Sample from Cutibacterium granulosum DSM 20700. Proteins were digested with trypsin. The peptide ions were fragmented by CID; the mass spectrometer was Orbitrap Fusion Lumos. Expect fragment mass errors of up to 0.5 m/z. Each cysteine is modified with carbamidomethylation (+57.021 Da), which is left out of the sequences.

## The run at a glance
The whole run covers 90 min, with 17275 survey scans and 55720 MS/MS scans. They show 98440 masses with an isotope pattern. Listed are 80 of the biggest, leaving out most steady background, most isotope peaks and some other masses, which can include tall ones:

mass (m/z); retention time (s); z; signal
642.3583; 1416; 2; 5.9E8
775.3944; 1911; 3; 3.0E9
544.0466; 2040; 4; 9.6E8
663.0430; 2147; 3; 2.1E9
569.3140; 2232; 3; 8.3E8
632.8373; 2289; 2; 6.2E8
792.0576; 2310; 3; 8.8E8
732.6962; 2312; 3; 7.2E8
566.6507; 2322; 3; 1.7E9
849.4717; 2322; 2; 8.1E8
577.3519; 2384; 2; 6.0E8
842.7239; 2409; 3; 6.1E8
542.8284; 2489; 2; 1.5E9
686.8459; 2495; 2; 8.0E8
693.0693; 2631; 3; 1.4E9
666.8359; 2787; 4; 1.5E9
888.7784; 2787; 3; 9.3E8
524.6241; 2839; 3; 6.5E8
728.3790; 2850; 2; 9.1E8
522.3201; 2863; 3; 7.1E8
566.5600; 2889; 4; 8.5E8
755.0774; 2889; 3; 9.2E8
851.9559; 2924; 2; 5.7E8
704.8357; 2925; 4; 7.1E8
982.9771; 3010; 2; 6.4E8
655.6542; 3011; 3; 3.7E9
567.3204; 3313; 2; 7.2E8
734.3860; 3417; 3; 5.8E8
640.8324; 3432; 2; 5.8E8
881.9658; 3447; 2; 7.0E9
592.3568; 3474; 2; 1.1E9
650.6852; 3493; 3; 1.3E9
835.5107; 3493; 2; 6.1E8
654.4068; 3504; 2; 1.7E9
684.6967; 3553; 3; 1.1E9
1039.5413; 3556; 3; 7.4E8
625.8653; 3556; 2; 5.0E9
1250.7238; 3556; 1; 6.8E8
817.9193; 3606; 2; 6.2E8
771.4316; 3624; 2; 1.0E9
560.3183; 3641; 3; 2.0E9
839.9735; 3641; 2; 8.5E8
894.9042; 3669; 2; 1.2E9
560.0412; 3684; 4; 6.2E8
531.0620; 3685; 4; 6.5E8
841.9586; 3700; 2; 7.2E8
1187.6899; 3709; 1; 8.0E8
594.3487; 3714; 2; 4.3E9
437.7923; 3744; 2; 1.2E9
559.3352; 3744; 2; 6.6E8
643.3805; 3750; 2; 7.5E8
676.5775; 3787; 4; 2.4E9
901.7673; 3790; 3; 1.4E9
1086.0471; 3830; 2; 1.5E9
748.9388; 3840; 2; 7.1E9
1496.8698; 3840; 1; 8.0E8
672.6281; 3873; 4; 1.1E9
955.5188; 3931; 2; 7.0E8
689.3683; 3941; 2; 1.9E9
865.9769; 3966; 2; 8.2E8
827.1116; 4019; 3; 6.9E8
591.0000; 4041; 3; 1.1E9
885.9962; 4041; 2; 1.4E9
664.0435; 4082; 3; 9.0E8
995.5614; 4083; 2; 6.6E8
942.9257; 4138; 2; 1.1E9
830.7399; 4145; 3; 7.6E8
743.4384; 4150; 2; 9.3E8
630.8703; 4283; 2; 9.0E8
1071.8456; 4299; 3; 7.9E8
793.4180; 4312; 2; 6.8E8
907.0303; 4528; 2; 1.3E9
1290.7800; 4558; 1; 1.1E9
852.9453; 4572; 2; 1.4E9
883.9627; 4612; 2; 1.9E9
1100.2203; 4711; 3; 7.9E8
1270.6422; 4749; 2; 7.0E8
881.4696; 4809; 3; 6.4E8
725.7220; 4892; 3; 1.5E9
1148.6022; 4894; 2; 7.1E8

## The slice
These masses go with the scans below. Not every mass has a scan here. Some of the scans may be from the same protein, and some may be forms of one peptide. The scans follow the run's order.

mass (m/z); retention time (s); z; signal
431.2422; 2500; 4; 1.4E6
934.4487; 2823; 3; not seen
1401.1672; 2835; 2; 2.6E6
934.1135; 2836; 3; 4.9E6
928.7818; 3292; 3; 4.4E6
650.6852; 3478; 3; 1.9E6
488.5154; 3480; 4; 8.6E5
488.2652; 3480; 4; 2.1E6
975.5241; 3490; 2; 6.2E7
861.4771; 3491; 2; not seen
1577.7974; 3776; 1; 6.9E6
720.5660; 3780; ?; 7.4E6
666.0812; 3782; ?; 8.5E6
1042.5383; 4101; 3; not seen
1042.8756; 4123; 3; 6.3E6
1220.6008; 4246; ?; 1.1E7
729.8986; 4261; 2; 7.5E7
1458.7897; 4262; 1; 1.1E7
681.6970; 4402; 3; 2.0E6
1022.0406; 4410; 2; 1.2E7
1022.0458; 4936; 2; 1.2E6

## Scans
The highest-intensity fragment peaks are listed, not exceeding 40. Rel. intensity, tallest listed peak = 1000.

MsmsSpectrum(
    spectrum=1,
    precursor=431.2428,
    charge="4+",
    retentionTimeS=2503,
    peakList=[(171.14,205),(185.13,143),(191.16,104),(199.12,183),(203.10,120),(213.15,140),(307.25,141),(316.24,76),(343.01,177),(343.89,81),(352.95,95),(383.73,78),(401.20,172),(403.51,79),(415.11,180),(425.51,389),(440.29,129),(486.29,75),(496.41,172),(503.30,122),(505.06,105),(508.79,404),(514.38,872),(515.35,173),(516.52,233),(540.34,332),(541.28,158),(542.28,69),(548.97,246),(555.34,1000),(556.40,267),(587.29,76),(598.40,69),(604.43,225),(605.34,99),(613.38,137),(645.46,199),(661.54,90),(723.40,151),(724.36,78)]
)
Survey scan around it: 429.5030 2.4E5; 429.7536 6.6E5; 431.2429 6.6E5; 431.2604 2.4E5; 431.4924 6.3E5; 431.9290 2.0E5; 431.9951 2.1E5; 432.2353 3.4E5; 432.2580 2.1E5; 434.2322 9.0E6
Proposed peptides:
#1 VVSDLVTELAGKEPHK: 99%
Protein: Chaperone protein DnaK (dnaK, U1FCX6)
What each peak is:
| m/z | ion |
|---|---|
| 171.14 | a2 |
| 191.16 | y3^2 |
| 199.12 | b2 |
| 383.73 | y7^2 |
| 401.20 | b4 |
| 440.29 | y8^2 |
| 486.29 | a5 |
| 505.06 | y9^2 |
| 508.79 | y14^3 |
| 514.38 | b5 or b10^2 |
| 555.34 | y10^2 |
| 613.38 | b6 |
| 661.54 | y12^2 |

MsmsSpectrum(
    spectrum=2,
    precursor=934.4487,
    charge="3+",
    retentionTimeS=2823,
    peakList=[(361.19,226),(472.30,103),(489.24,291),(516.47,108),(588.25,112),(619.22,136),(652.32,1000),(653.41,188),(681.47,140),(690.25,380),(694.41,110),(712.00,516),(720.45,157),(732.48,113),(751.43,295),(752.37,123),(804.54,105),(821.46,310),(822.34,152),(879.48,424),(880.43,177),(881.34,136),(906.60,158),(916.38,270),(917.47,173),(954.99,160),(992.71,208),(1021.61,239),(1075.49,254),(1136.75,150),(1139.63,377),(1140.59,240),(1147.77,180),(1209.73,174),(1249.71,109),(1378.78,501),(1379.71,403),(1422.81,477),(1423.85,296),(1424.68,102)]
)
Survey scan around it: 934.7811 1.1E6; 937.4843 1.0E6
Proposed peptides:
#1 RSEVFTTAEDNQPSVM[+15.9949]IQVYQGER at M+1: 85%
#2 RSEVFTTAEDN[+0.9840]QPSVM[+15.9949]IQVYQGER: 10%
#3 RSEVFTTAEDNQ[+0.9840]PSVM[+15.9949]IQVYQGER: 5%
Either deamidation, or the instrument picked a heavier isotope.
Protein: Chaperone protein DnaK (dnaK, U1FCX6)
What each peak is (first sequence):
| m/z | ion |
|---|---|
| 361.19 | y3 |
| 472.30 | b4 |
| 489.24 | y4 |
| 652.32 | y5 |
| 653.41 | y5 iso1 |
| 690.25 | b12^2 |
| 712.00 | y12^2 |
| 720.45 | b6 |
| 751.43 | y6 |
| 752.37 | y6 iso1 |
| 804.54 | b7-NH3 |
| 821.46 | b7 |
| 822.34 | b7 iso1 |
| 879.48 | y7 |
| 880.43 | y7 iso1 |
| 954.99 | y16^2 |
| 992.71 | y8 |
| 1021.61 | b9 |
| 1075.49 | b19^2 |
| 1139.63 | y9 |
| 1140.59 | y9 iso1 |
| 1147.77 | b20-H2O^2 |
| 1378.78 | b12 |
| 1379.71 | b12 iso1 |
| 1422.81 | y12 |
| 1423.85 | y12 iso1 |

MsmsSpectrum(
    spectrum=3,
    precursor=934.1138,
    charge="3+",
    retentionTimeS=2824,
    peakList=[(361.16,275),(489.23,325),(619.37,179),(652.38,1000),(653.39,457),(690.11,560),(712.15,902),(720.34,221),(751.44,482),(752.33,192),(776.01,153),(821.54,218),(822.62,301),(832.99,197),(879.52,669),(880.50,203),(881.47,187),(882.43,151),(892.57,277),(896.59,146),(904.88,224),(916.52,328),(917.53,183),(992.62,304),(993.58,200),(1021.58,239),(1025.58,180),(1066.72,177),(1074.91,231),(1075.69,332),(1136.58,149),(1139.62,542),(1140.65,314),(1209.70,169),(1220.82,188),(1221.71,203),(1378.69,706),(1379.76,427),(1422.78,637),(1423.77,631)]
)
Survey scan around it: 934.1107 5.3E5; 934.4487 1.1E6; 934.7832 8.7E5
Proposed peptides:
#1 RSEVFTTAEDNQPSVM[+15.9949]IQVYQGER: 99%
Protein: Chaperone protein DnaK (dnaK, U1FCX6)
What each peak is:
| m/z | ion |
|---|---|
| 361.16 | y3 |
| 489.23 | y4 |
| 619.37 | b5 |
| 652.38 | y5 |
| 653.39 | y5 iso1 |
| 690.11 | b12^2 |
| 712.15 | y12^2 |
| 720.34 | b6 |
| 751.44 | y6 |
| 752.33 | y6 iso1 |
| 776.01 | y13^2 |
| 821.54 | b7 |
| 822.62 | b15-H2O^2 |
| 832.99 | y14^2 |
| 879.52 | y7 |
| 880.50 | y7 iso1 |
| 892.57 | b8 |
| 904.88 | b16^2 |
| 992.62 | y8 |
| 1021.58 | b9 |
| 1025.58 | b18^2 |
| 1074.91 | b19^2 |
| 1136.58 | b10 |
| 1139.62 | y9 |
| 1140.65 | y9 iso1 |
| 1220.82 | b21^2 |
| 1221.71 | y10-NH3 |
| 1378.69 | b12 |
| 1379.76 | b12 iso1 |
| 1422.78 | y12 |
| 1423.77 | y12 iso1 |

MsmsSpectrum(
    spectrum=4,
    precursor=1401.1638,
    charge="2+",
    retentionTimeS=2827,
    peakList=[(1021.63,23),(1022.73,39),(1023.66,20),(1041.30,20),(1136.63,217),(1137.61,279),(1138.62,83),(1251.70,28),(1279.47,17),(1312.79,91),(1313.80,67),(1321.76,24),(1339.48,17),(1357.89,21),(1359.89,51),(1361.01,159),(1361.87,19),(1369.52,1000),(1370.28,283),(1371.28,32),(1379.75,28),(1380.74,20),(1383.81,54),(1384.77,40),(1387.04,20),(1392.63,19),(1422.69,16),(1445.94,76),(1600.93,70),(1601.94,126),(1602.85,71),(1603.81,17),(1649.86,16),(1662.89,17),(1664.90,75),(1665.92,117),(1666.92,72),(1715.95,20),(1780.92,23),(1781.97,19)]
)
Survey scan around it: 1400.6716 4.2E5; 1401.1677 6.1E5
Proposed peptides:
#1 RSEVFTTAEDN[+0.9840]QPSVM[+15.9949]IQVYQGER: 60%
#2 RSEVFTTAEDNQ[+0.9840]PSVM[+15.9949]IQVYQGER: 20%
#3 none of these: 20%
The doubt is over which residue is modified.
Protein: Chaperone protein DnaK (dnaK, U1FCX6), if the peptide is right
What each peak is (first sequence):
| m/z | ion |
|---|---|
| 1021.63 | b9 |
| 1136.63 | b10 |
| 1251.70 | b11 |
| 1379.75 | b12 |
| 1380.74 | b12 iso1 |
| 1662.89 | b15 |
| 1665.92 | y14 |
| 1666.92 | y14 iso1 |
| 1780.92 | y15 |
| 1781.97 | y15 iso1 |

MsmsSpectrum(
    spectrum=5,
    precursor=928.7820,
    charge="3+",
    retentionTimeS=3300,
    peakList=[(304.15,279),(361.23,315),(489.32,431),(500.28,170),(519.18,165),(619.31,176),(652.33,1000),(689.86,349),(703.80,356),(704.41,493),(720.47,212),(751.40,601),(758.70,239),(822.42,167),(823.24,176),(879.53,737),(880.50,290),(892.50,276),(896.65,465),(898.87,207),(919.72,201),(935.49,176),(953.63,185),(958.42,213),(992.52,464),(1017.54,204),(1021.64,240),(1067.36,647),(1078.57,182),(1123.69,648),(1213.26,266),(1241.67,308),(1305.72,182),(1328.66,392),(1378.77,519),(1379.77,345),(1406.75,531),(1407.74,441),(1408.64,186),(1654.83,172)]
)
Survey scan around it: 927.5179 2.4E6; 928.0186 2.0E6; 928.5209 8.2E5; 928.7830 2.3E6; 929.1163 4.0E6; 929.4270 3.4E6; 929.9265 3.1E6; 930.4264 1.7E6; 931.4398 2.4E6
Against scan 3, this peptide measures about 16.00 Da lighter. Recurring here: scan 3's b12, b12^2, y3, y4, y5, y6, y7 and y8. Moved by the same mass, divided by the ion's charge: that scan's b18^2 to 1017.54, b19^2 to 1067.36, y9 to 1123.69, y12 to 1406.75, y12^2 to 703.80.
Proposed peptides:
#1 RSEVFTTAEDNQPSVMIQVYQGER: 99%
Protein: Chaperone protein DnaK (dnaK, U1FCX6)
What each peak is:
| m/z | ion |
|---|---|
| 304.15 | y2 |
| 361.23 | y3 |
| 489.32 | y4 |
| 619.31 | b5 |
| 652.33 | y5 |
| 689.86 | b12^2 |
| 703.80 | y12^2 |
| 720.47 | b6 |
| 751.40 | y6 |
| 822.42 | b15-H2O^2 |
| 879.53 | y7 |
| 880.50 | y7 iso1 |
| 892.50 | b8 |
| 953.63 | b17^2 |
| 992.52 | y8 |
| 1017.54 | b18^2 |
| 1021.64 | b9 |
| 1067.36 | b19^2 |
| 1123.69 | y9 |
| 1305.72 | b23^2 or y23-H2O^2 |
| 1378.77 | b12 |
| 1379.77 | b12 iso1 |
| 1406.75 | y12 |
| 1407.74 | y12 iso1 |

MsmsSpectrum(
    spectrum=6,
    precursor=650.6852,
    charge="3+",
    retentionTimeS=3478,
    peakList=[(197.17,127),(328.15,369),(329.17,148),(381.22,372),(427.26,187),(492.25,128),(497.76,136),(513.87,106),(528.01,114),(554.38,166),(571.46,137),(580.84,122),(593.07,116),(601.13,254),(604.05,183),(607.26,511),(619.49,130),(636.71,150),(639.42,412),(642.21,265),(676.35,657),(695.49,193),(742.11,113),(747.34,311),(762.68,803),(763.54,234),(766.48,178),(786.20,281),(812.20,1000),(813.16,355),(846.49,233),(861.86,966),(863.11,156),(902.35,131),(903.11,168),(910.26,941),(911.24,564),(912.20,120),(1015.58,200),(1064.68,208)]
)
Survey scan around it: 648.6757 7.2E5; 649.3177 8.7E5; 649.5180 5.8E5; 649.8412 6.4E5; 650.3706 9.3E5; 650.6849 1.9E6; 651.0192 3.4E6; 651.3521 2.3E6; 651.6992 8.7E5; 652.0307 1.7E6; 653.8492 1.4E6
Proposed peptides:
#1 MPVVSDLVTELAGKEPHK: 99%
Protein: Chaperone protein DnaK (dnaK, U1FCX6)
What each peak is:
| m/z | ion |
|---|---|
| 328.15 | b3 |
| 381.22 | y3 |
| 427.26 | b4 |
| 492.25 | y4-H2O |
| 593.07 | b11^2 |
| 607.26 | y17^3 |
| 619.49 | b12-H2O^2 |
| 695.49 | y6 |
| 762.68 | y14^2 |
| 766.48 | y7 |
| 812.20 | y15^2 |
| 861.86 | y16^2 |
| 902.35 | b17^2 |
| 910.26 | y17^2 |

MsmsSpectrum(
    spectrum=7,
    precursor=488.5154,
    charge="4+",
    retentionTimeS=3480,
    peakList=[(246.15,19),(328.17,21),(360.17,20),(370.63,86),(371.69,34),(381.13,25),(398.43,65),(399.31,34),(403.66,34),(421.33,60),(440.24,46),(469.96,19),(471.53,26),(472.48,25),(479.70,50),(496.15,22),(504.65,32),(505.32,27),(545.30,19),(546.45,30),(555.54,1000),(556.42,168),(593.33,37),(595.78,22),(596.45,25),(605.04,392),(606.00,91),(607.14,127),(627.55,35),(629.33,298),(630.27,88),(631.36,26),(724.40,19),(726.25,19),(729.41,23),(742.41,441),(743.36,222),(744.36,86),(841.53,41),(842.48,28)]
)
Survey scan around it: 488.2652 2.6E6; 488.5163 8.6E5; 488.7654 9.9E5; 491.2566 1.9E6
Proposed peptides:
#1 MPVVSDLVTELAGKEPHK at M+1: 99%
Protein: Chaperone protein DnaK (dnaK, U1FCX6)
What each peak is:
| m/z | ion |
|---|---|
| 328.17 | b3 |
| 370.63 | y10^3 |
| 381.13 | y3 |
| 440.24 | y8^2 |
| 555.54 | y10^2 |
| 605.04 | y11^2 |
| 607.14 | y17^3 |
| 629.33 | b6 |
| 630.27 | b6 iso1 |
| 742.41 | b7 |
| 743.36 | b7 iso1 |
| 841.53 | b8 |
| 842.48 | b8 iso1 |

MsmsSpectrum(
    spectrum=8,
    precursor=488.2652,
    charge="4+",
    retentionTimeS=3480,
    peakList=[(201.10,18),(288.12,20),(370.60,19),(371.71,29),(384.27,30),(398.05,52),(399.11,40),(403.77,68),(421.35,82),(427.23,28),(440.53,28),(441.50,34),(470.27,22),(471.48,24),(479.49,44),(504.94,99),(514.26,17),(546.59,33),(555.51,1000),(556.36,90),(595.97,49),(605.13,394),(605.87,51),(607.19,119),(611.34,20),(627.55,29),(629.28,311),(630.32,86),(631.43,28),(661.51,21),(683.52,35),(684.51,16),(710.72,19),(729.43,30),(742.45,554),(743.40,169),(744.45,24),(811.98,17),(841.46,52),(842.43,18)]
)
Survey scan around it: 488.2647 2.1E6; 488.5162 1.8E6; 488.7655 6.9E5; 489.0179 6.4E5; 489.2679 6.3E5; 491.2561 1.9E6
Compared with scan 1, this peptide measures about 228.09 Da heavier. Shared peaks include scan 1's y9^2, y10^2 and y12^2. Moved by the same mass: that scan's b2 to 427.23 (b4 here), b4 to 629.28 (b6 here), b6 to 841.46 (b8 here).
Proposed peptides:
#1 MPVVSDLVTELAGKEPHK: 99%
Protein: Chaperone protein DnaK (dnaK, U1FCX6)
What each peak is:
| m/z | ion |
|---|---|
| 421.35 | b8^2 |
| 427.23 | b4 |
| 504.94 | y9^2 |
| 514.26 | b5 |
| 555.51 | y10^2 |
| 605.13 | y11^2 |
| 607.19 | y17^3 |
| 611.34 | b6-H2O |
| 629.28 | b6 |
| 630.32 | b6 iso1 |
| 661.51 | y12^2 |
| 742.45 | b7 |
| 743.40 | b7 iso1 |
| 841.46 | b8 |
| 842.43 | b8 iso1 |

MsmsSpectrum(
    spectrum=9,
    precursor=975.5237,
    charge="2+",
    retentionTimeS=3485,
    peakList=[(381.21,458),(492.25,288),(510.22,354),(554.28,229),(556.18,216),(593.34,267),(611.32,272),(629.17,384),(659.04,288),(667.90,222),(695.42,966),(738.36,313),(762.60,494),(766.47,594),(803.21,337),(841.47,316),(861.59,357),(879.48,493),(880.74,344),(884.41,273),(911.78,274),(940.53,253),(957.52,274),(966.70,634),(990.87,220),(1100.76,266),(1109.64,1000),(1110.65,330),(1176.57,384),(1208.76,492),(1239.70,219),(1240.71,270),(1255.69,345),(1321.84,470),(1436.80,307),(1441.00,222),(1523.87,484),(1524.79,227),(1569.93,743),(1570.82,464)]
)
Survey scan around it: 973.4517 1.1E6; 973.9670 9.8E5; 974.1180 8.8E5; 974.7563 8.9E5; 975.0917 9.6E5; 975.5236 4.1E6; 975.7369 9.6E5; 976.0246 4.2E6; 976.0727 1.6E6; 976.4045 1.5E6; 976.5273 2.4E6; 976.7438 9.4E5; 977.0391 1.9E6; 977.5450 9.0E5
The same neutral mass as scan 6, at another charge and at about the same time. The peaks in common include scan 6's y3, y6, y7, y14^2 and y16^2.
Proposed peptides:
#1 MPVVSDLVTELAGKEPHK: 99%
Protein: Chaperone protein DnaK (dnaK, U1FCX6)
What each peak is:
| m/z | ion |
|---|---|
| 381.21 | y3 |
| 492.25 | y4-H2O |
| 510.22 | y4 |
| 611.32 | b6-H2O |
| 695.42 | y6 |
| 762.60 | y14^2 |
| 766.47 | y7 |
| 841.47 | b8 |
| 861.59 | y16^2 |
| 879.48 | y8 |
| 966.70 | p-H2O^2 |
| 1109.64 | y10 |
| 1110.65 | y10 iso1 |
| 1208.76 | y11 |
| 1255.69 | b12 |
| 1321.84 | y12 |
| 1436.80 | y13 |
| 1441.00 | b14 |
| 1523.87 | y14 |
| 1524.79 | y14 iso1 |
| 1569.93 | b15 |
| 1570.82 | b15 iso1 |

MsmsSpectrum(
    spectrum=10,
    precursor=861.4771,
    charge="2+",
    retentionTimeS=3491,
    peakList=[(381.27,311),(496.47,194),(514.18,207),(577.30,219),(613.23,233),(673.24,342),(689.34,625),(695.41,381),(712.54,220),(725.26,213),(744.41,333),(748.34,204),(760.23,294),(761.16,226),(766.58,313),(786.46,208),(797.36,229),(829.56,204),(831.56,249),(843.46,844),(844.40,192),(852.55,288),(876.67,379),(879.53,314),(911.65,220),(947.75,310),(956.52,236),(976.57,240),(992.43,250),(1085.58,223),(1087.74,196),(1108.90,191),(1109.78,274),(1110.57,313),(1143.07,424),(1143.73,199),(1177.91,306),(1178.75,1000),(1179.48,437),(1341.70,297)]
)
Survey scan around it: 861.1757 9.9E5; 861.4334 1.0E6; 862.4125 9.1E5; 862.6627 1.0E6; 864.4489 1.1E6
Relative to scan 9, the neutral mass is about 228.09 Da lighter. Recurring here: that scan's y3, y6, y7, y8 and y10. Shifted by that mass: that scan's b8 to 613.23 (b6 here), b15 to 1341.70 (b13 here).
Proposed peptides:
#1 VVSDLVTELAGKEPHK: 90%
Protein: Chaperone protein DnaK (dnaK, U1FCX6)
What each peak is:
| m/z | ion |
|---|---|
| 381.27 | y3 |
| 514.18 | b5 |
| 613.23 | b6 |
| 695.41 | y6 |
| 748.34 | y7-H2O |
| 766.58 | y7 |
| 843.46 | b8 |
| 844.40 | b8 iso1 |
| 852.55 | p-H2O^2 |
| 879.53 | y8 |
| 956.52 | b9 |
| 1109.78 | y10 |
| 1341.70 | b13 |

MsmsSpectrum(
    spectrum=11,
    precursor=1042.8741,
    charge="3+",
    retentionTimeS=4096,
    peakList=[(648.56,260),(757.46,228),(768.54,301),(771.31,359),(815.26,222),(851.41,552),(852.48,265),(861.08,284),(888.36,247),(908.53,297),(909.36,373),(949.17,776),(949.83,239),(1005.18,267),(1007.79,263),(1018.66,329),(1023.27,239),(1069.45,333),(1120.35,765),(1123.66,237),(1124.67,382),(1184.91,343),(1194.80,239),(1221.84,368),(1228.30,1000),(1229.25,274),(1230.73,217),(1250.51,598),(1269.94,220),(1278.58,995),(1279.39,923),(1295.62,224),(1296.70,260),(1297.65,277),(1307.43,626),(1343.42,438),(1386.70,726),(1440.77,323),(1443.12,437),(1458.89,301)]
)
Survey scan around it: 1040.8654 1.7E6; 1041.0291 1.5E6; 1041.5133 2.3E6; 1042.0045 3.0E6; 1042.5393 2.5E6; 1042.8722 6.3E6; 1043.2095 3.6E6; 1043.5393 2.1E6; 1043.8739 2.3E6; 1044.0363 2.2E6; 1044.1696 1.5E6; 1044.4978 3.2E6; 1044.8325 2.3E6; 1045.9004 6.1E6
Proposed peptides:
#1 IELSQTSETQIN[+0.9840]LPYITAGSAGPLHLDEK: 80%
#2 IELSQTSETQ[+0.9840]INLPYITAGSAGPLHLDEK: 10%
#3 none of these: 10%
The doubt is over which residue is modified.
Protein: Chaperone protein DnaK (dnaK, U1FCX6)
What each peak is (first sequence):
| m/z | ion |
|---|---|
| 648.56 | y13^2 |
| 851.41 | y7 |
| 852.48 | y7 iso1 |
| 888.36 | b8 |
| 908.53 | y8 |
| 949.17 | y18^2 |
| 1069.45 | y20^2 |
| 1120.35 | y21^2 |
| 1123.66 | y11 |
| 1184.91 | y22^2 |
| 1194.80 | y12 |
| 1228.30 | y23^2 |
| 1230.73 | b11 |
| 1269.94 | y24-H2O^2 |
| 1278.58 | y24^2 |
| 1295.62 | y13 |
| 1440.77 | b13-H2O |
| 1443.12 | y27^2 |
| 1458.89 | b13 |

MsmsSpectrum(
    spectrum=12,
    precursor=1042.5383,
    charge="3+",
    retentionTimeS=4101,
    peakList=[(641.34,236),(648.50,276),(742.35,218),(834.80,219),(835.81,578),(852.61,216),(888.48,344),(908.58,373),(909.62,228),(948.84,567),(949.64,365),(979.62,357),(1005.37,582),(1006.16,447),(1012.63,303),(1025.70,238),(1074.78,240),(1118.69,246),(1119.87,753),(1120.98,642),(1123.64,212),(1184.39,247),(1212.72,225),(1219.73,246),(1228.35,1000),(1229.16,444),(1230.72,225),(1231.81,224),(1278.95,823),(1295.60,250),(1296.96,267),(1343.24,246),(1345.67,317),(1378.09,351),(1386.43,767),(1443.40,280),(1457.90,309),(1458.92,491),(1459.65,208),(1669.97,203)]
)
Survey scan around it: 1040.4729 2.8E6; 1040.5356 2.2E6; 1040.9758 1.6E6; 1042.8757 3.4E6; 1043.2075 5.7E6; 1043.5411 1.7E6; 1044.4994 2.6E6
Proposed peptides:
#1 IELSQTSETQINLPYITAGSAGPLHLDEK: 90%
Protein: Chaperone protein DnaK (dnaK, U1FCX6)
What each peak is:
| m/z | ion |
|---|---|
| 641.34 | y5 |
| 648.50 | y13^2 |
| 742.35 | b7-NH3 |
| 834.80 | y16^2 |
| 852.61 | y24^3 |
| 888.48 | b8 |
| 908.58 | y8 |
| 909.62 | y8 iso1 |
| 948.84 | y18^2 |
| 979.62 | y9 |
| 1005.37 | y19^2 |
| 1119.87 | y21^2 |
| 1123.64 | y11 |
| 1184.39 | y22^2 |
| 1212.72 | b11-H2O |
| 1230.72 | b11 |
| 1295.60 | y13 |
| 1457.90 | b13 |

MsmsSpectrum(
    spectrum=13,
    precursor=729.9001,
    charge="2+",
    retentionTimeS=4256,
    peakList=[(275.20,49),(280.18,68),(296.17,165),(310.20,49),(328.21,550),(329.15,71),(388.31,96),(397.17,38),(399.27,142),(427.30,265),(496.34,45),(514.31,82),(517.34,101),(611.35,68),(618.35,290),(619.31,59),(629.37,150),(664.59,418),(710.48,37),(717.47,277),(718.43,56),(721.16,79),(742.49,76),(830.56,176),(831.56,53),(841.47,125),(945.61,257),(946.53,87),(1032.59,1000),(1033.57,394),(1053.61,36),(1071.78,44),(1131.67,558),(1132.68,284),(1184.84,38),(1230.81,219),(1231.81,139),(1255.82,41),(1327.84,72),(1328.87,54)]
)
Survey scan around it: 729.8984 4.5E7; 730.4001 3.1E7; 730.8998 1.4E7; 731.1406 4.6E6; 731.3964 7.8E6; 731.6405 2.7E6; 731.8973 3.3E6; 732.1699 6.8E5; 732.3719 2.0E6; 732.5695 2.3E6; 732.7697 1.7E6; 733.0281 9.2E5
Relative to scan 8, the neutral mass is about 491.25 Da lighter. Shared peaks include scan 8's b4, b5, b6, b7 and b8.
Proposed peptides:
#1 MPVVSDLVTELAGK: 99%
Protein: Chaperone protein DnaK (dnaK, U1FCX6)
What each peak is:
| m/z | ion |
|---|---|
| 275.20 | y3 |
| 310.20 | b3-H2O |
| 328.21 | b3 |
| 388.31 | y4 |
| 399.27 | a4 |
| 427.30 | b4 |
| 496.34 | b5-H2O |
| 514.31 | b5 |
| 517.34 | y5 |
| 611.35 | b6-H2O |
| 618.35 | y6 |
| 619.31 | y6 iso1 |
| 629.37 | b6 |
| 664.59 | y13^2 |
| 717.47 | y7 |
| 718.43 | y7 iso1 |
| 721.16 | p-H2O^2 |
| 742.49 | b7 |
| 830.56 | y8 |
| 831.56 | y8 iso1 |
| 841.47 | b8 |
| 945.61 | y9 |
| 946.53 | y9 iso1 |
| 1032.59 | y10 |
| 1033.57 | y10 iso1 |
| 1053.61 | b10-H2O |
| 1071.78 | b10 |
| 1131.67 | y11 |
| 1132.68 | y11 iso1 |
| 1184.84 | b11 |
| 1230.81 | y12 |
| 1231.81 | y12 iso1 |
| 1255.82 | b12 |
| 1327.84 | y13 |
| 1328.87 | y13 iso1 |

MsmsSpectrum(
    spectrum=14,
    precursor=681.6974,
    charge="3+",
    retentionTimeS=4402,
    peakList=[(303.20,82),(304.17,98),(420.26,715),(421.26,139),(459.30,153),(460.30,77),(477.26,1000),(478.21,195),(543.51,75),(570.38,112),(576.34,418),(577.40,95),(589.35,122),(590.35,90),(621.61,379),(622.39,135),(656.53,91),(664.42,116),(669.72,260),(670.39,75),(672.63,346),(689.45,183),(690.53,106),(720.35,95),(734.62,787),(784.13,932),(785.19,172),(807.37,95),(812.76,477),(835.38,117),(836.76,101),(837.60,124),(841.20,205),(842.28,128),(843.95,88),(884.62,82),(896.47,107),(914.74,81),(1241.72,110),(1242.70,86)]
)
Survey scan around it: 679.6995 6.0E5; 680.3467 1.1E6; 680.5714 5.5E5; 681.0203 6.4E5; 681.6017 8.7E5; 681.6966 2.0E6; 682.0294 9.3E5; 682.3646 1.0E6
Proposed peptides:
#1 DAGLNVSQIDEVILVGGSTR: 90%
Protein: Chaperone protein DnaK (dnaK, U1FCX6)
What each peak is:
| m/z | ion |
|---|---|
| 420.26 | y4 |
| 421.26 | y4 iso1 |
| 459.30 | y5-H2O |
| 477.26 | y5 |
| 478.21 | y5 iso1 |
| 570.38 | b6 |
| 576.34 | y6 |
| 577.40 | y6 iso1 |
| 621.61 | b12^2 |
| 689.45 | y7 |
| 690.53 | y7 iso1 |
| 734.62 | b14^2 |
| 784.13 | b15^2 |
| 812.76 | b16^2 |
| 841.20 | b17^2 |
| 843.95 | y16^2 |
| 884.62 | b18^2 or y9-NH3 |
| 1241.72 | b12 or y12-NH3 |

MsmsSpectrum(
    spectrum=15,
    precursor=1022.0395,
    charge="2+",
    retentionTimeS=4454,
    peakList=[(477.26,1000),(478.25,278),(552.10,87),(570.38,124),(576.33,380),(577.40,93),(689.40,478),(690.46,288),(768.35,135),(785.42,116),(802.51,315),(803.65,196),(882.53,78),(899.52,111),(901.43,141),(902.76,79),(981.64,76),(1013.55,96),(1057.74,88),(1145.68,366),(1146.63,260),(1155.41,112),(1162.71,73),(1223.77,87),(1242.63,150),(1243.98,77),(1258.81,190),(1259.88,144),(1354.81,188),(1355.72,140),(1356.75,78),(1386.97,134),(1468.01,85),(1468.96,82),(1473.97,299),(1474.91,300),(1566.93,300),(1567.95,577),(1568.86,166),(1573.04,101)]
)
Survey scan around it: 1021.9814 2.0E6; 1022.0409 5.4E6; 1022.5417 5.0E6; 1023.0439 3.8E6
The same neutral mass as scan 14, at another charge. Recurring here: that scan's b6, y5, y6 and y7.
Proposed peptides:
#1 DAGLNVSQIDEVILVGGSTR: 99%
Protein: Chaperone protein DnaK (dnaK, U1FCX6)
What each peak is:
| m/z | ion |
|---|---|
| 477.26 | y5 |
| 478.25 | y5 iso1 |
| 570.38 | b6 |
| 576.33 | y6 |
| 577.40 | y6 iso1 |
| 689.40 | y7 |
| 768.35 | b8-NH3 |
| 785.42 | b8 |
| 802.51 | y8 |
| 803.65 | y8 iso1 |
| 1145.68 | y11 |
| 1146.63 | y11 iso1 |
| 1258.81 | y12 |
| 1259.88 | y12 iso1 |
| 1354.81 | b13 |
| 1355.72 | b13 iso1 |
| 1386.97 | y13 |
| 1473.97 | y14 |
| 1474.91 | y14 iso1 |
| 1566.93 | b15 |
| 1573.04 | y15 |

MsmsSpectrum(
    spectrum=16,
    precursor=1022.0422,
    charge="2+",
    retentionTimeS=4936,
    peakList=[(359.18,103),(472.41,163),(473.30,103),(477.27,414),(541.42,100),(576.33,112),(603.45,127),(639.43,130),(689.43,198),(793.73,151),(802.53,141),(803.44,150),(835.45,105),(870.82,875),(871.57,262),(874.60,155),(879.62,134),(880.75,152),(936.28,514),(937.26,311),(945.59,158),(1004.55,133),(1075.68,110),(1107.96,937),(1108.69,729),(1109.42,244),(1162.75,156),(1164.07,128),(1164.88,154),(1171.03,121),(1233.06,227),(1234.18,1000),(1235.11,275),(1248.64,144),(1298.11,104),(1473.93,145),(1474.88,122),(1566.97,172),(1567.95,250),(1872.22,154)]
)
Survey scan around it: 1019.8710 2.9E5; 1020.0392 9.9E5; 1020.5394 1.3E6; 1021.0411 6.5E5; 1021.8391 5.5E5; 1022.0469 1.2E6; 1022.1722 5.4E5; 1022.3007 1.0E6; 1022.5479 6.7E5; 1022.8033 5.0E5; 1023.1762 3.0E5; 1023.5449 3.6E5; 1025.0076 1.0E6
The same neutral mass as scan 14, in a different charge state, but 9 min later. Shared peaks include scan 14's y5, y6 and y7.
Proposed peptides:
#1 DAGLNVSQIDEVILVGGSTR: 90%
Protein: Chaperone protein DnaK (dnaK, U1FCX6)
What each peak is:
| m/z | ion |
|---|---|
| 477.27 | y5 |
| 576.33 | y6 |
| 639.43 | b7-H2O |
| 689.43 | y7 |
| 802.53 | y8 |
| 1473.93 | y14 |
| 1474.88 | y14 iso1 |
| 1566.97 | b15 |

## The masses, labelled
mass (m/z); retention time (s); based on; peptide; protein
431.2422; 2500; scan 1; VVSDLVTELAGKEPHK; dnaK
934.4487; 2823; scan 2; RSEVFTTAEDNQPSVM[+15.9949]IQVYQGER at M+1; dnaK
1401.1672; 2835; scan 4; RSEVFTTAEDN[+0.9840]QPSVM[+15.9949]IQVYQGER (uncertain); dnaK, if the peptide is right
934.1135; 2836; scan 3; RSEVFTTAEDNQPSVM[+15.9949]IQVYQGER; dnaK
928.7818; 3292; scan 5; RSEVFTTAEDNQPSVMIQVYQGER; dnaK
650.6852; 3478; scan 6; MPVVSDLVTELAGKEPHK; dnaK
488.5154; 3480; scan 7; MPVVSDLVTELAGKEPHK at M+1; dnaK
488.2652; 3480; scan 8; MPVVSDLVTELAGKEPHK; dnaK
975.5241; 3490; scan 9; MPVVSDLVTELAGKEPHK; dnaK
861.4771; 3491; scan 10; VVSDLVTELAGKEPHK; dnaK
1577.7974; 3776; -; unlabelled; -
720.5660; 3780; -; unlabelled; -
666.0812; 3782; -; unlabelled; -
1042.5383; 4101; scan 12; IELSQTSETQINLPYITAGSAGPLHLDEK; dnaK
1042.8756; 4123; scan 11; IELSQTSETQIN[+0.9840]LPYITAGSAGPLHLDEK (site uncertain); dnaK
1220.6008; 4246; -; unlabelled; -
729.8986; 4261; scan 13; MPVVSDLVTELAGK; dnaK
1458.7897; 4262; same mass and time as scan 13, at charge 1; MPVVSDLVTELAGK; dnaK
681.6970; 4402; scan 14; DAGLNVSQIDEVILVGGSTR; dnaK
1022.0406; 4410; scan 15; DAGLNVSQIDEVILVGGSTR; dnaK
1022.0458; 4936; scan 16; DAGLNVSQIDEVILVGGSTR; dnaK

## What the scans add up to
- Scans 1, 2, 3, 5, 6, 7, 8, 9, 10, 11, 12, 13, 14, 15 and 16: 6 peptides of Chaperone protein DnaK (dnaK, U1FCX6). These scans cover residues 243-271, 298-335 and 394-417 of its 615 residues. Scan 4 may belong here too.